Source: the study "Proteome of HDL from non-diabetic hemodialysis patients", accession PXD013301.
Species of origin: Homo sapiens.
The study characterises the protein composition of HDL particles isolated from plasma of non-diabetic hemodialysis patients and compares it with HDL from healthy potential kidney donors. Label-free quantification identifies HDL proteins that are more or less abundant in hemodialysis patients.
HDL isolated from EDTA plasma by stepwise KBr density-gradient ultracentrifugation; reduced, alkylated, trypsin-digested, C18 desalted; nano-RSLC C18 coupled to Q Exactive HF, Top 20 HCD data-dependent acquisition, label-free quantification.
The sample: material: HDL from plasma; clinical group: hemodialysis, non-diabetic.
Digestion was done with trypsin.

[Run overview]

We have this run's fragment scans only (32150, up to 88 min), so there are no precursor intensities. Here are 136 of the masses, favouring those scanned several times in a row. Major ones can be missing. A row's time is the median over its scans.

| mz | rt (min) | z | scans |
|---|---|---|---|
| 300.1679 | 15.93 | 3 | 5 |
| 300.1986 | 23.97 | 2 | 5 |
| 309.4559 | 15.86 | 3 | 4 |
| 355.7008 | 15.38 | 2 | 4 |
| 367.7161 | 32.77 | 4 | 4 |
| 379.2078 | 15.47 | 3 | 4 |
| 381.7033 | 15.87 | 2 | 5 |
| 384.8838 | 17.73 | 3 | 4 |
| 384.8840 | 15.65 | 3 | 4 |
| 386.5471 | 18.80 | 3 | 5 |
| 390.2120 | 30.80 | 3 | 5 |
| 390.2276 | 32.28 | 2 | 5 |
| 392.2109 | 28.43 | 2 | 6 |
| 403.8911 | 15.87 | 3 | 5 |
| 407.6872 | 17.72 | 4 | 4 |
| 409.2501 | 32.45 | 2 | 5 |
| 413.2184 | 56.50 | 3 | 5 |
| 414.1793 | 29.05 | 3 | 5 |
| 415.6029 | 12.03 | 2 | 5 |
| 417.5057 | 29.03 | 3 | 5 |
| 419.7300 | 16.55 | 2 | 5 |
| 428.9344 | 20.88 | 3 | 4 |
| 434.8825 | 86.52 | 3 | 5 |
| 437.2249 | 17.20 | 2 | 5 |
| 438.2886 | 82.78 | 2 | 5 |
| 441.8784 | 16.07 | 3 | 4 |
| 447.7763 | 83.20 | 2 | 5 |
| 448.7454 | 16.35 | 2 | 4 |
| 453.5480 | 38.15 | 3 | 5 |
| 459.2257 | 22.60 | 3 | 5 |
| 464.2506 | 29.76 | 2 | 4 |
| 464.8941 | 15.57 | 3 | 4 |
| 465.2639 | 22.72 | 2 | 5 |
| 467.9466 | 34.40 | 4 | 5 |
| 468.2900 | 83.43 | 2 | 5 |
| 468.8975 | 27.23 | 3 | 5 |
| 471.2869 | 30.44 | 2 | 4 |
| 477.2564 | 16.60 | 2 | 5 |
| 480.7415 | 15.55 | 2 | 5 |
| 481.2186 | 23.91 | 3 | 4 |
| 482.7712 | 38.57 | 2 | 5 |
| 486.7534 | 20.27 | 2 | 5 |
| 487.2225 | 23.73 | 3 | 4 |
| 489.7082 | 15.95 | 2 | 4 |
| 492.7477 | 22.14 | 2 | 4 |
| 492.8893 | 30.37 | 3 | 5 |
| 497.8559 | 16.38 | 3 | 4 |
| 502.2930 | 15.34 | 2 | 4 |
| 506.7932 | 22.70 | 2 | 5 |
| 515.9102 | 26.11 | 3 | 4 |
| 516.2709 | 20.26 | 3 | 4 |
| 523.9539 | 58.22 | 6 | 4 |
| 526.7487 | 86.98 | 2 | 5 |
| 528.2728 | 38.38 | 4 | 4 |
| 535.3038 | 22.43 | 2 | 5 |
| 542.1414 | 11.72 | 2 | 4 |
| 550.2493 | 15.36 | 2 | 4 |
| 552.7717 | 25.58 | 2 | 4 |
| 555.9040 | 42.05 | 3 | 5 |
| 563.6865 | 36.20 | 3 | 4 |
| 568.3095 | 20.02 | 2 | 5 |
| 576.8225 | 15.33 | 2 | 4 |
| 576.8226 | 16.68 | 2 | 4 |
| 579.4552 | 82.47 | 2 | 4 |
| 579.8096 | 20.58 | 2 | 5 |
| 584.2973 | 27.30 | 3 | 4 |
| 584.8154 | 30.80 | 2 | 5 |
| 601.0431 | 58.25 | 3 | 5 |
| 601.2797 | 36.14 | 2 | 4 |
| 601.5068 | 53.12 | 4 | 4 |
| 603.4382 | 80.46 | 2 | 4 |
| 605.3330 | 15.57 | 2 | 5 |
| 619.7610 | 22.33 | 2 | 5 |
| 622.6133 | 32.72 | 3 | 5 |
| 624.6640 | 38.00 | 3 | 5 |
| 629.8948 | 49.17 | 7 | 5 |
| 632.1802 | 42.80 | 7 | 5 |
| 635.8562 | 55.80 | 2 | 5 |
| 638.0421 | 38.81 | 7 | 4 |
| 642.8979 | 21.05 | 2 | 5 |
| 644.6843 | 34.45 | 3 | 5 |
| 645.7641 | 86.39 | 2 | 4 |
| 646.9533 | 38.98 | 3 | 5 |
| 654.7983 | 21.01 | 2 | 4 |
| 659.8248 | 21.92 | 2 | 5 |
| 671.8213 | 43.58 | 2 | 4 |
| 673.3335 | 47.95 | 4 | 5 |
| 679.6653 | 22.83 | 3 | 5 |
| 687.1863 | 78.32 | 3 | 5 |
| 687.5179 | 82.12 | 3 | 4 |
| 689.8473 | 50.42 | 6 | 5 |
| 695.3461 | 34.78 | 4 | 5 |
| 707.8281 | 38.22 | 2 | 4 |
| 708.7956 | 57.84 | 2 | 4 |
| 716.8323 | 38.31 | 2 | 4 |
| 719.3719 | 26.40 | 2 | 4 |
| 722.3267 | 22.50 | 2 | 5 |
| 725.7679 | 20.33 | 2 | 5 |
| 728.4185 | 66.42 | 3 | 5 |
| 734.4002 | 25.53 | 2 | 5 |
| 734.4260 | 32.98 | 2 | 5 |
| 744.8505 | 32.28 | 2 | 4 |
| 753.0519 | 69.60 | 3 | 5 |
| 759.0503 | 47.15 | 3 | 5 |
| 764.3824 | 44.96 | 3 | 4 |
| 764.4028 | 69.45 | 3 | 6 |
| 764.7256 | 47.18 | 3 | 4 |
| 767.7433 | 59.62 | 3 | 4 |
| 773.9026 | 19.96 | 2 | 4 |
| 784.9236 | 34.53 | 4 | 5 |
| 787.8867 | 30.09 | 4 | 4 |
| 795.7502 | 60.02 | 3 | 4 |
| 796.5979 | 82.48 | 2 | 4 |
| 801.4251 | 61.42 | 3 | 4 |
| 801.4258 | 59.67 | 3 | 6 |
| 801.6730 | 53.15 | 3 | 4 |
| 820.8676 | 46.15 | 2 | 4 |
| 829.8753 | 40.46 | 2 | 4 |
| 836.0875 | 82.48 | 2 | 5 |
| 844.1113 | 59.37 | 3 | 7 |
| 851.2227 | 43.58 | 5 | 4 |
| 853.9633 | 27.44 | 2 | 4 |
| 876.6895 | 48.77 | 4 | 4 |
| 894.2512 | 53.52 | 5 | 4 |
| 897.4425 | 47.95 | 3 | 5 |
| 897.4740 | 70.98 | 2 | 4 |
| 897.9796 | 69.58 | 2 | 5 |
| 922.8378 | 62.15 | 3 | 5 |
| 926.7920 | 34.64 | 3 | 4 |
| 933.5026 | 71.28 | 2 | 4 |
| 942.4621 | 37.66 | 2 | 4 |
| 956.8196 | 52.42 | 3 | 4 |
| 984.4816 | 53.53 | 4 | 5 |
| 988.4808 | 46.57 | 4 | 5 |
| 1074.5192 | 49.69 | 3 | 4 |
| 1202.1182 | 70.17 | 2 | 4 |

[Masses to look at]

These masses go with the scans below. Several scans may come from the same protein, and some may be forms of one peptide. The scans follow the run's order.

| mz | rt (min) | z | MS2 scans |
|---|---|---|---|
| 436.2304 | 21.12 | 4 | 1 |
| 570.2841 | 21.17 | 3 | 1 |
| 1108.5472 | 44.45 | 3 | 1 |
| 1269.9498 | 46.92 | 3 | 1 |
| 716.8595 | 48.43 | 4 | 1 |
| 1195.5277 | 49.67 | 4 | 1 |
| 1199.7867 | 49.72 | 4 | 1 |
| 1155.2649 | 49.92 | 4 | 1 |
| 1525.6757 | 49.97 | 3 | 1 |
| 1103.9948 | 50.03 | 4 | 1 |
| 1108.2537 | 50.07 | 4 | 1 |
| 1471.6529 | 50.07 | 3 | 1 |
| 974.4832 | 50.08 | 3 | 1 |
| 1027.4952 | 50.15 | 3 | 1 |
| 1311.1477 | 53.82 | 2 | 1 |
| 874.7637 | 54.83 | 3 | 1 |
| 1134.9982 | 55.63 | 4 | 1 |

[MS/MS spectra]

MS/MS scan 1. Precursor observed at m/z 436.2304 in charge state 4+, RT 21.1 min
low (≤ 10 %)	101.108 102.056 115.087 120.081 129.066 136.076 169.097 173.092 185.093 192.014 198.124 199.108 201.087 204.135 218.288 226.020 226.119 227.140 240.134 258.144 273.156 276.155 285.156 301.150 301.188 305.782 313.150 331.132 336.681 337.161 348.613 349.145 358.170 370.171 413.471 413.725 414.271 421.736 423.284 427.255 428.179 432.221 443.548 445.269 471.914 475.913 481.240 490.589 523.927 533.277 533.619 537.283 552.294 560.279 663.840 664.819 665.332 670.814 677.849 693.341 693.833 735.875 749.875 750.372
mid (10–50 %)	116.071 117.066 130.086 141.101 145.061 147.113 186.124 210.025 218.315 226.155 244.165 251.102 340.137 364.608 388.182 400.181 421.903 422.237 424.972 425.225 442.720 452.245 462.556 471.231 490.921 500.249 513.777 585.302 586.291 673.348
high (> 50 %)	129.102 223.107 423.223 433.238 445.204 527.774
Putative IDs: not identified

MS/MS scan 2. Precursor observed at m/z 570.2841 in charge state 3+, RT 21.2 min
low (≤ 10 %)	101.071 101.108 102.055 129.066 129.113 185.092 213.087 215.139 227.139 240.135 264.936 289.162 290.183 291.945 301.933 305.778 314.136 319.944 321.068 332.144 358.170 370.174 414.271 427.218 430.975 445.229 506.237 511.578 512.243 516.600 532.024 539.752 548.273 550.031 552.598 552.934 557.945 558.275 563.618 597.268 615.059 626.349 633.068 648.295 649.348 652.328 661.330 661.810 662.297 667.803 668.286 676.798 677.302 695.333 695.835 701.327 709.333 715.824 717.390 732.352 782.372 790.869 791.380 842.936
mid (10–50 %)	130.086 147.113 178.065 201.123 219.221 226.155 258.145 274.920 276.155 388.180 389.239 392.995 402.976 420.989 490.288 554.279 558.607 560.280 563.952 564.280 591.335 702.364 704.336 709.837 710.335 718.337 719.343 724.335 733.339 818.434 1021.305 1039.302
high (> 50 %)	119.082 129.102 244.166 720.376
Putative IDs: {"SGKDPDRFRPDGLPK and an aluminium ion in place of three protons (+23.958 Da), position not fixed by the fragments": "low, 40%", "none of these": "low, 60%"}
Source protein: Serum amyloid A-4 protein (SAA4, P35542), if the peptide is right
Ions assigned:
147.113 → y1
244.166 → y2
414.271 → y4
626.349 → y6
661.330 → y11++
388.180 → b4
648.295 → b11++
676.798 → b12++
733.339 → b13++
129.102 → y1-H2O
130.086 → y1-NH3
226.155 → y2-H2O
227.139 → y2-NH3
652.328 → y11-H2O++
709.837 → y12-H2O++
710.335 → y12-NH3++
370.174 → b4-H2O
667.803 → b12-H2O++
668.286 → b12-NH3++
724.335 → b13-H2O++
564.280 → precursor-H2O+++
101.108 → imm. K
129.113 → imm. R
677.302 → b12++ 13C

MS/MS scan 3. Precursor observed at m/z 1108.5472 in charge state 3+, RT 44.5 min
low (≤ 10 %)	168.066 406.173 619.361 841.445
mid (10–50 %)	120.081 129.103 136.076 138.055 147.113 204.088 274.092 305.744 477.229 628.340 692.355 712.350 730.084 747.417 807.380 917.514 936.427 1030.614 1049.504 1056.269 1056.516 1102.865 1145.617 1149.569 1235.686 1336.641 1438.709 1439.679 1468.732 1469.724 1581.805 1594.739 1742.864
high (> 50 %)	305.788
Putative IDs: {"SRVYLQGLIDC[Carbamidomethyl]YLFGNSSTVLEDSKSNEK picked at isotope +1": "very high, 98%"}
Source protein: Serum amyloid A-4 protein (SAA4, P35542)
Ions assigned:
147.113 → y1
477.229 → y4
692.355 → y6
807.380 → y7
936.427 → y8
1049.504 → y9
1336.641 → y12
712.350 → y13++
1594.739 → y15
619.361 → b5
747.417 → b6
917.514 → b8
1030.614 → b9
1145.617 → b10
1468.732 → b12
1581.805 → b13
129.103 → y1-H2O
406.173 → FGNS internal
120.081 → imm. F
136.076 → imm. Y
1469.724 → b12 13C

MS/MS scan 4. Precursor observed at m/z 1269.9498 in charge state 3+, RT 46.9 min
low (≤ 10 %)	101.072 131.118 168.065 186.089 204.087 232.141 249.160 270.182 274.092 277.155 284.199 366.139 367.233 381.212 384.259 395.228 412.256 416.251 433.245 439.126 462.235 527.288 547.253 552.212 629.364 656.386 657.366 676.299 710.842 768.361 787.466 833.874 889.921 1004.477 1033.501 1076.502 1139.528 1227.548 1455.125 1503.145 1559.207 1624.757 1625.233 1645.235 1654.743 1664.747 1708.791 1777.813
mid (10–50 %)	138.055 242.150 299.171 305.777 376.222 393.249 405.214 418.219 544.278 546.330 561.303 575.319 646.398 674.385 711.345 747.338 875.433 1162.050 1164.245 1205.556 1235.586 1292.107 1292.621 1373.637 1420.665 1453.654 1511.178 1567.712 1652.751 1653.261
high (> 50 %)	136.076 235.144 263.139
Putative IDs: {"VYLQGLIDC[Carbamidomethyl]YLFGNSSTVLEDSKSNEKAEEWGR": "very high, 99%"}
Source protein: Serum amyloid A-4 protein (SAA4, P35542)
Ions assigned:
232.141 → y2
418.219 → y3
547.253 → y4
676.299 → y5
747.338 → y6
875.433 → y7
1004.477 → y8
1205.556 → y10
1420.665 → y12
710.842 → y12++
768.361 → y13++
1664.747 → y14
1777.813 → y15
1076.502 → y19++
1162.050 → y21++
1235.586 → y22++
1292.107 → y23++
1373.637 → y24++
1453.654 → y25++
1511.178 → y26++
1567.712 → y27++
1652.751 → y29++
263.139 → b2
376.222 → b3
561.303 → b5
674.385 → b6
787.466 → b7
1559.207 → y27-NH3++
544.278 → b5-NH3
656.386 → b6-H2O
657.366 → b6-NH3
235.144 → a2
186.089 → QG internal
242.150 → LQ internal
249.160 → YL-CO internal
277.155 → YL internal
299.171 → LQG internal
405.214 → YLQ internal
412.256 → LQGL internal
439.126 → DC[Carbamidomethyl]Y internal
462.235 → YLQG internal
552.212 → IDC[Carbamidomethyl]Y internal
101.072 → imm. Q
136.076 → imm. Y
1653.261 → y29++ 13C

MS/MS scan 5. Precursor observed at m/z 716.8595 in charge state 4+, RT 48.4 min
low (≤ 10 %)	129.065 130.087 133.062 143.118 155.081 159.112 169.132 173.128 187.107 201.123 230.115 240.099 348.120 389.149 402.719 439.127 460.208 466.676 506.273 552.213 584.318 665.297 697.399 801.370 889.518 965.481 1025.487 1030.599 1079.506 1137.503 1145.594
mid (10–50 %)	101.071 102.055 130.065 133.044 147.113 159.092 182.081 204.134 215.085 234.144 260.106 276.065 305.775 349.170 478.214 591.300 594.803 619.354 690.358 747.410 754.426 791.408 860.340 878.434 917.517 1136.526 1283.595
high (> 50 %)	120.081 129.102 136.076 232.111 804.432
Putative IDs: {"SRVYLQGLIDC[Carbamidomethyl]YLFGNSSTVLEDSK": "very high, 99%"}
Source protein: Serum amyloid A-4 protein (SAA4, P35542)
Ions assigned:
147.113 → y1
234.144 → y2
349.170 → y3
478.214 → y4
591.300 → y5
690.358 → y6
791.408 → y7
878.434 → y8
965.481 → y9
1079.506 → y10
1136.526 → y11
1283.595 → y12
506.273 → b4
619.354 → b5
747.410 → b6
804.432 → b7
402.719 → b7++
917.517 → b8
1030.599 → b9
129.102 → y1-H2O
130.087 → y1-NH3
460.208 → y4-H2O
889.518 → a8
173.128 → TV-CO internal
201.123 → TV internal
276.065 → DC[Carbamidomethyl] internal
389.149 → IDC[Carbamidomethyl] internal
439.127 → DC[Carbamidomethyl]Y internal
552.213 → IDC[Carbamidomethyl]Y internal
101.071 → imm. Q
102.055 → imm. E
120.081 → imm. F
133.044 → imm. C(cam)
136.076 → imm. Y

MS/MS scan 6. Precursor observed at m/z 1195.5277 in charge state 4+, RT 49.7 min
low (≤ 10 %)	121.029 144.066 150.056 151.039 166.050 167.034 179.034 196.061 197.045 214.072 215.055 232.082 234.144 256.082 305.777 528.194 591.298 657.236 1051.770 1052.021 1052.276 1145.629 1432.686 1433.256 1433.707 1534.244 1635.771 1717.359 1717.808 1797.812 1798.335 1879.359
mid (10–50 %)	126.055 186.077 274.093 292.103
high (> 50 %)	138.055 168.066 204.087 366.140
Putative IDs: not identified

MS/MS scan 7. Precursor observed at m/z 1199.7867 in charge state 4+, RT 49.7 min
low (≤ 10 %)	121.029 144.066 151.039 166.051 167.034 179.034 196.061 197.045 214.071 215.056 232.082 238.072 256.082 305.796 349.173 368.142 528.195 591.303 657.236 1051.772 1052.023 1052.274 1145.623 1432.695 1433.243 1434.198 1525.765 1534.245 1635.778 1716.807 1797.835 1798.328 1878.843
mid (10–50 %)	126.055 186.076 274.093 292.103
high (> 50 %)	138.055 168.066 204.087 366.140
Putative IDs: no reliable match

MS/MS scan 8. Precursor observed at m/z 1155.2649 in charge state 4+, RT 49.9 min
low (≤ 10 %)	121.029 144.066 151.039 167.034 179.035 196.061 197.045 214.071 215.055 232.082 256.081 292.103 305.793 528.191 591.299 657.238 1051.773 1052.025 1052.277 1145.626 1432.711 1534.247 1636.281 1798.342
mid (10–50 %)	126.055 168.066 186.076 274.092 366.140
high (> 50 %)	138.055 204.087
Putative IDs: no reliable match

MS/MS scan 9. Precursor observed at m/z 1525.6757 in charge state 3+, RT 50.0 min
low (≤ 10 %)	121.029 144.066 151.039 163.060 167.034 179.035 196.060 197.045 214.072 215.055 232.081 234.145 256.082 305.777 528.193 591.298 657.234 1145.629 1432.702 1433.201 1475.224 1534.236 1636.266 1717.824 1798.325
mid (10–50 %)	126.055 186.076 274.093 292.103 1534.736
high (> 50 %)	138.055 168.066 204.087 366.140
Putative IDs: no confident match

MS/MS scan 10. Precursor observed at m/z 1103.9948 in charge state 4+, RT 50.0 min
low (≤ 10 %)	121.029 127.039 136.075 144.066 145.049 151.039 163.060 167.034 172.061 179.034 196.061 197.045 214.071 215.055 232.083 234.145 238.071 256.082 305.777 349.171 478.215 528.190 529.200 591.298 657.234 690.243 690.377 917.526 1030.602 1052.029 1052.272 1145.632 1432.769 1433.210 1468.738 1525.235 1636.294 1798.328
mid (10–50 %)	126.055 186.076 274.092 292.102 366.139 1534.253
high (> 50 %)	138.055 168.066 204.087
Putative IDs: none found

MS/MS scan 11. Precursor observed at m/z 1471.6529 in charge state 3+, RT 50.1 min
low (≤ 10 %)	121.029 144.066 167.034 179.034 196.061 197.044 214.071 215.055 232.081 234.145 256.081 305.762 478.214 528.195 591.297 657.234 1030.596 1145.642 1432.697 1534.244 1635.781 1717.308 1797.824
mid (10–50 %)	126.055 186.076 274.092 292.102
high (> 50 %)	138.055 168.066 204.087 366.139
Putative IDs: {"SRVYLQGLIDC[Carbamidomethyl]YLFGN[Glycan:HexNAc3Hex4NeuAc1]SSTVLEDSK": "high, 90%"}
Source protein: Serum amyloid A-4 protein (SAA4, P35542)
Ions assigned:
234.145 → y2
478.214 → y4
591.297 → y5
1030.596 → b9
1145.642 → b10
138.055 → ox HexNAc fragment
144.066 → ox HexNAc fragment
168.066 → ox HexNAc-2H2O
186.076 → ox HexNAc-H2O
204.087 → ox HexNAc
274.092 → ox NeuAc-H2O
292.102 → ox NeuAc
366.139 → ox HexHexNAc
528.195 → ox Hex2HexNAc
657.234 → ox HexHexNAcNeuAc
1432.697 → Y0++
1534.244 → Y1++
1635.781 → Y2++
1797.824 → Y4++

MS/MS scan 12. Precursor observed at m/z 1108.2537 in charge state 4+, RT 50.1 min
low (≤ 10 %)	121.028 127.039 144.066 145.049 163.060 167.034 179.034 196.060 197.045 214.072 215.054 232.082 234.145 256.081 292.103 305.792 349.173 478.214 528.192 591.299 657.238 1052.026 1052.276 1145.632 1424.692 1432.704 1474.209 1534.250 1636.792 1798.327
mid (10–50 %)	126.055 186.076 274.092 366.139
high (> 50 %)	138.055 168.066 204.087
Putative IDs: {"SRVYLQGLIDC[Carbamidomethyl]YLFGNSSTVLEDSK plus an N-glycan near 1566 Da; its composition is open": "high, 90%"}
Source protein: Serum amyloid A-4 protein (SAA4, P35542)
Ions assigned:
234.145 → y2
349.173 → y3
478.214 → y4
591.299 → y5
1145.632 → b10
138.055 → ox HexNAc fragment
144.066 → ox HexNAc fragment
168.066 → ox HexNAc-2H2O
186.076 → ox HexNAc-H2O
204.087 → ox HexNAc
366.139 → ox HexHexNAc
528.192 → ox Hex2HexNAc
1432.704 → Y0++
1534.250 → Y1++

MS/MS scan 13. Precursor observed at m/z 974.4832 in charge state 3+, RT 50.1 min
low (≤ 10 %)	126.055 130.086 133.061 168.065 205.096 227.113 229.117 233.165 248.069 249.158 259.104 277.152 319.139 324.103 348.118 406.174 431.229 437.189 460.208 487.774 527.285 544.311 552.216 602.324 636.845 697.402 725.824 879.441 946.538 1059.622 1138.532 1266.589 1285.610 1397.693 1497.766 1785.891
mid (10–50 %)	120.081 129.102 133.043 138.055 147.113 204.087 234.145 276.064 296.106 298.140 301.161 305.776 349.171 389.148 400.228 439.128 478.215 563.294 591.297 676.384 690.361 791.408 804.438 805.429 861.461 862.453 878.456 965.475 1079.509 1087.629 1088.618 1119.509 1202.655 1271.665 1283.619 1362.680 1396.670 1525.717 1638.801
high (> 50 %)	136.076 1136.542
Compared with scan 5, the neutral mass is about 57.02 Da heavier. Recurring here: that scan's y4, y5, y6, y7, y9, y10, y11 and y12. Shifted by that mass, divided by the ion's charge: that scan's b4 to 563.294, b5 to 676.384, b6 to 804.438, b7 to 861.461, b7++ to 431.229.
Putative IDs: {"[Carbamidomethyl]-SRVYLQGLIDC[Carbamidomethyl]YLFGNSSTVLEDSK": "moderate, 65%", "none of these": "very low, 35%"}
Source protein: Serum amyloid A-4 protein (SAA4, P35542), if the peptide is right
Ions assigned:
147.113 → y1
234.145 → y2
349.171 → y3
478.215 → y4
591.297 → y5
690.361 → y6
791.408 → y7
878.456 → y8
965.475 → y9
1079.509 → y10
1136.542 → y11
1283.619 → y12
1396.670 → y13
301.161 → b2
400.228 → b3
563.294 → b4
676.384 → b5
804.438 → b6
861.461 → b7
431.229 → b7++
487.774 → b8++
1087.629 → b9
544.311 → b9++
1202.655 → b10
1362.680 → b11
1525.717 → b12
1638.801 → b13
1785.891 → b14
129.102 → y1-H2O
130.086 → y1-NH3
460.208 → y4-H2O
1119.509 → y11-NH3
1266.589 → y12-NH3
1059.622 → a9
205.096 → FG internal
229.117 → ID internal
248.069 → DC[Carbamidomethyl]-CO internal
249.158 → YL-CO internal
259.104 → GNS internal
276.064 → DC[Carbamidomethyl] internal
277.152 → YL internal
296.106 → C[Carbamidomethyl]Y-CO internal
319.139 → FGN internal
324.103 → C[Carbamidomethyl]Y internal
389.148 → IDC[Carbamidomethyl] internal
406.174 → FGNS internal
439.128 → DC[Carbamidomethyl]Y internal
120.081 → imm. F
133.043 → imm. C(cam)
136.076 → imm. Y

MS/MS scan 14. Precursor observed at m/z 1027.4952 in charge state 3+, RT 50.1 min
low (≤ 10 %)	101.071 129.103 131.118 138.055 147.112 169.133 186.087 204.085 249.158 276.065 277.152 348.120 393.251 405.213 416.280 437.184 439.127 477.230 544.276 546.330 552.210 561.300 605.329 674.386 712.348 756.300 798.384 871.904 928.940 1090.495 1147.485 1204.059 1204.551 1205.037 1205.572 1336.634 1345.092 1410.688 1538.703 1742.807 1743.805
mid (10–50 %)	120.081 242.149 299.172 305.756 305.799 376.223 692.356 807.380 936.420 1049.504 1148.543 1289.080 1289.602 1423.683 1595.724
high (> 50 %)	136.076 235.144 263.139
Relative to scan 4, the neutral mass is about 727.36 Da lighter. Shared peaks include that scan's b2, b3, b5 and b6. Moved by the same mass, divided by the ion's charge: scan 4's y22++ to 871.904 (y16++ here).
Putative IDs: {"VYLQGLIDC[Carbamidomethyl]YLFGN[Deamidated]SSTVLEDSKSNEK": "very high, 99%"}
Source protein: Serum amyloid A-4 protein (SAA4, P35542)
Ions assigned:
147.112 → y1
477.230 → y4
605.329 → y5
692.356 → y6
807.380 → y7
936.420 → y8
1049.504 → y9
1423.683 → y13
712.348 → y13++
1538.703 → y14
1595.724 → y15
1742.807 → y16
871.904 → y16++
1204.059 → y21++
263.139 → b2
376.223 → b3
561.300 → b5
674.386 → b6
129.103 → y1-H2O
544.276 → b5-NH3
235.144 → a2
186.087 → QG internal
242.149 → LQ internal
249.158 → YL-CO internal
276.065 → DC[Carbamidomethyl] internal
277.152 → YL internal
299.172 → LQG internal
405.213 → YLQ internal
437.184 → C[Carbamidomethyl]YL internal
439.127 → DC[Carbamidomethyl]Y internal
552.210 → IDC[Carbamidomethyl]Y internal
101.071 → imm. Q
120.081 → imm. F
136.076 → imm. Y
1204.551 → y21++ 13C
1743.805 → y16 13C

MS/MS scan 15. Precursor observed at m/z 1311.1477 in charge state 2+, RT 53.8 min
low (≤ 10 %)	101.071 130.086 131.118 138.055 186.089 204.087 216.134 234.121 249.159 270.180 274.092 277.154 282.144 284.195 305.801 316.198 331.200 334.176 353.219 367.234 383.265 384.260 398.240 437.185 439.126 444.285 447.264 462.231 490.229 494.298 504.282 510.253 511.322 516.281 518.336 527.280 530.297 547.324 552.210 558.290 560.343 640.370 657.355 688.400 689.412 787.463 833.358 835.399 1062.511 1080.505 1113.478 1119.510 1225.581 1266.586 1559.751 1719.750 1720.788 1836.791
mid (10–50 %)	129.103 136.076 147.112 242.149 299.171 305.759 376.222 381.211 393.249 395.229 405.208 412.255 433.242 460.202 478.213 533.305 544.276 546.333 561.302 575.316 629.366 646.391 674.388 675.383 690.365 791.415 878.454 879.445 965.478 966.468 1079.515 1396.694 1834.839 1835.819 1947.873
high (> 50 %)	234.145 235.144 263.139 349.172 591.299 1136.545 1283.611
Compared with scan 5, this peptide measures about 243.13 Da lighter. Shared peaks include scan 5's y5, y6, y7, y8, y9, y10, y11 and y12. Shifted by that mass: scan 5's b4 to 263.139 (b2 here), b5 to 376.222 (b3 here), b6 to 504.282 (b4 here), b7 to 561.302 (b5 here), b8 to 674.388 (b6 here).
Putative IDs: {"VYLQGLIDC[Carbamidomethyl]YLFGNSSTVLEDSK": "very high, 99%"}
Source protein: Serum amyloid A-4 protein (SAA4, P35542)
Ions assigned:
147.112 → y1
234.145 → y2
349.172 → y3
478.213 → y4
591.299 → y5
690.365 → y6
791.415 → y7
878.454 → y8
965.478 → y9
1079.515 → y10
1136.545 → y11
1283.611 → y12
1396.694 → y13
1559.751 → y14
263.139 → b2
376.222 → b3
504.282 → b4
561.302 → b5
674.388 → b6
787.463 → b7
1225.581 → b10
129.103 → y1-H2O
130.086 → y1-NH3
216.134 → y2-H2O
460.202 → y4-H2O
1119.510 → y11-NH3
1266.586 → y12-NH3
544.276 → b5-NH3
657.355 → b6-NH3
235.144 → a2
533.305 → a5
646.391 → a6
186.089 → QG internal
242.149 → LQ internal
249.159 → YL-CO internal
277.154 → YL internal
284.195 → GLI internal
299.171 → LQG internal
412.255 → LQGL internal
437.185 → C[Carbamidomethyl]YL internal
439.126 → DC[Carbamidomethyl]Y internal
462.231 → YLQG internal
552.210 → IDC[Carbamidomethyl]Y internal
101.071 → imm. Q
136.076 → imm. Y

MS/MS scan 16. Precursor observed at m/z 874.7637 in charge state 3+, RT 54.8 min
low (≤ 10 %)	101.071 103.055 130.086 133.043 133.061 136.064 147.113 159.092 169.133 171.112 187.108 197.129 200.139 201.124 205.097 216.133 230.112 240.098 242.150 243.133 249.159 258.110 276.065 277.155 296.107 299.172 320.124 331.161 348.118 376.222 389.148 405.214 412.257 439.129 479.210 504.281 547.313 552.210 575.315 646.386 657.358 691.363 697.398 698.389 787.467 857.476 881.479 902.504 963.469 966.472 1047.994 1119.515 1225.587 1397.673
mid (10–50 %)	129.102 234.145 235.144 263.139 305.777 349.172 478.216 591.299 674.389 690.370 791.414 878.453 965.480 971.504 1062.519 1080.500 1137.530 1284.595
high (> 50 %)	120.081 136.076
Relative to scan 15, this peptide measures about 0.99 Da heavier. Shared peaks include that scan's y2, y3, y4, y5, y6, y7, y8 and y9. Moved by the same mass: scan 15's y10 to 1080.500, y11 to 1137.530, y12 to 1284.595, y13 to 1397.673.
Putative IDs: {"VYLQGLIDC[Carbamidomethyl]YLFGN[Deamidated]SSTVLEDSK": "very high, 99%"}
Source protein: Serum amyloid A-4 protein (SAA4, P35542)
Ions assigned:
147.113 → y1
234.145 → y2
349.172 → y3
478.216 → y4
591.299 → y5
690.370 → y6
791.414 → y7
878.453 → y8
965.480 → y9
1080.500 → y10
1137.530 → y11
1284.595 → y12
1397.673 → y13
263.139 → b2
376.222 → b3
504.281 → b4
674.389 → b6
787.467 → b7
902.504 → b8
1062.519 → b9
1225.587 → b10
129.102 → y1-H2O
130.086 → y1-NH3
216.133 → y2-H2O
331.161 → y3-H2O
1119.515 → y11-H2O
657.358 → b6-NH3
235.144 → a2
171.112 → GL internal
201.124 → TV internal
205.097 → FG internal
242.150 → LQ internal
243.133 → LE internal
249.159 → YL-CO internal
276.065 → DC[Carbamidomethyl] internal
277.155 → YL internal
299.172 → LQG internal
320.124 → FGN[Deamidated] internal
389.148 → IDC[Carbamidomethyl] internal
405.214 → YLQ internal
412.257 → LQGL internal
439.129 → DC[Carbamidomethyl]Y internal
552.210 → IDC[Carbamidomethyl]Y internal
101.071 → imm. Q
120.081 → imm. F
133.043 → imm. C(cam)
136.076 → imm. Y

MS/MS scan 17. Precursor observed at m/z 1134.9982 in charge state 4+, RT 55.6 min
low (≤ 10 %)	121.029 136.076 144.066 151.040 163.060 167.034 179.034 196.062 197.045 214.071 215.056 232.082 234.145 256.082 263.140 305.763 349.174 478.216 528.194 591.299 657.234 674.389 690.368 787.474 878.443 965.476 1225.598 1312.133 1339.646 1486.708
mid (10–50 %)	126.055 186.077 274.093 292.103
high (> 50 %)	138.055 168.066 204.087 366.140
Putative IDs: none found

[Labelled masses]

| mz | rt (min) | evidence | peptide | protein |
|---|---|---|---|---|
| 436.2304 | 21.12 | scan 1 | no label | - |
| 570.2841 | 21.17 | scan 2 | SGKDPDRFRPDGLPK plus an aluminium ion in place of three protons (+23.958 Da), site not determined (only a guess) | SAA4, if the peptide is right |
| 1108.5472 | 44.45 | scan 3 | SRVYLQGLIDC[Carbamidomethyl]YLFGNSSTVLEDSKSNEK picked at isotope +1 | SAA4 |
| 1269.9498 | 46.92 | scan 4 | VYLQGLIDC[Carbamidomethyl]YLFGNSSTVLEDSKSNEKAEEWGR | SAA4 |
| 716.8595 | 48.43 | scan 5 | SRVYLQGLIDC[Carbamidomethyl]YLFGNSSTVLEDSK | SAA4 |
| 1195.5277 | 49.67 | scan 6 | no label | - |
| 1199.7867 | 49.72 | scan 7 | no label | - |
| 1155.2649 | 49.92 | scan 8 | no label | - |
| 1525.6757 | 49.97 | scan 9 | no label | - |
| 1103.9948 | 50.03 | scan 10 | no label | - |
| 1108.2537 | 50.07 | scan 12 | SRVYLQGLIDC[Carbamidomethyl]YLFGNSSTVLEDSK plus an N-glycan near 1566 Da; its composition is open | SAA4 |
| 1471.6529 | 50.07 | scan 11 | SRVYLQGLIDC[Carbamidomethyl]YLFGN[Glycan:HexNAc3Hex4NeuAc1]SSTVLEDSK | SAA4 |
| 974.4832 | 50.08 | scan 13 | [Carbamidomethyl]-SRVYLQGLIDC[Carbamidomethyl]YLFGNSSTVLEDSK (uncertain) | SAA4, if the peptide is right |
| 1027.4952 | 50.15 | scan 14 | VYLQGLIDC[Carbamidomethyl]YLFGN[Deamidated]SSTVLEDSKSNEK | SAA4 |
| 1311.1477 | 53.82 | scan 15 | VYLQGLIDC[Carbamidomethyl]YLFGNSSTVLEDSK | SAA4 |
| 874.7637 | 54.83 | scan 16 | VYLQGLIDC[Carbamidomethyl]YLFGN[Deamidated]SSTVLEDSK | SAA4 |
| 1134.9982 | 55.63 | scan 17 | no label | - |

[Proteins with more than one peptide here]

- Scans 3, 4, 5, 11, 12, 14, 15 and 16: 5 peptides of Serum amyloid A-4 protein (SAA4, P35542). These scans cover residues 79-113 of its 130 residues. Scans 2 and 13 may belong here too.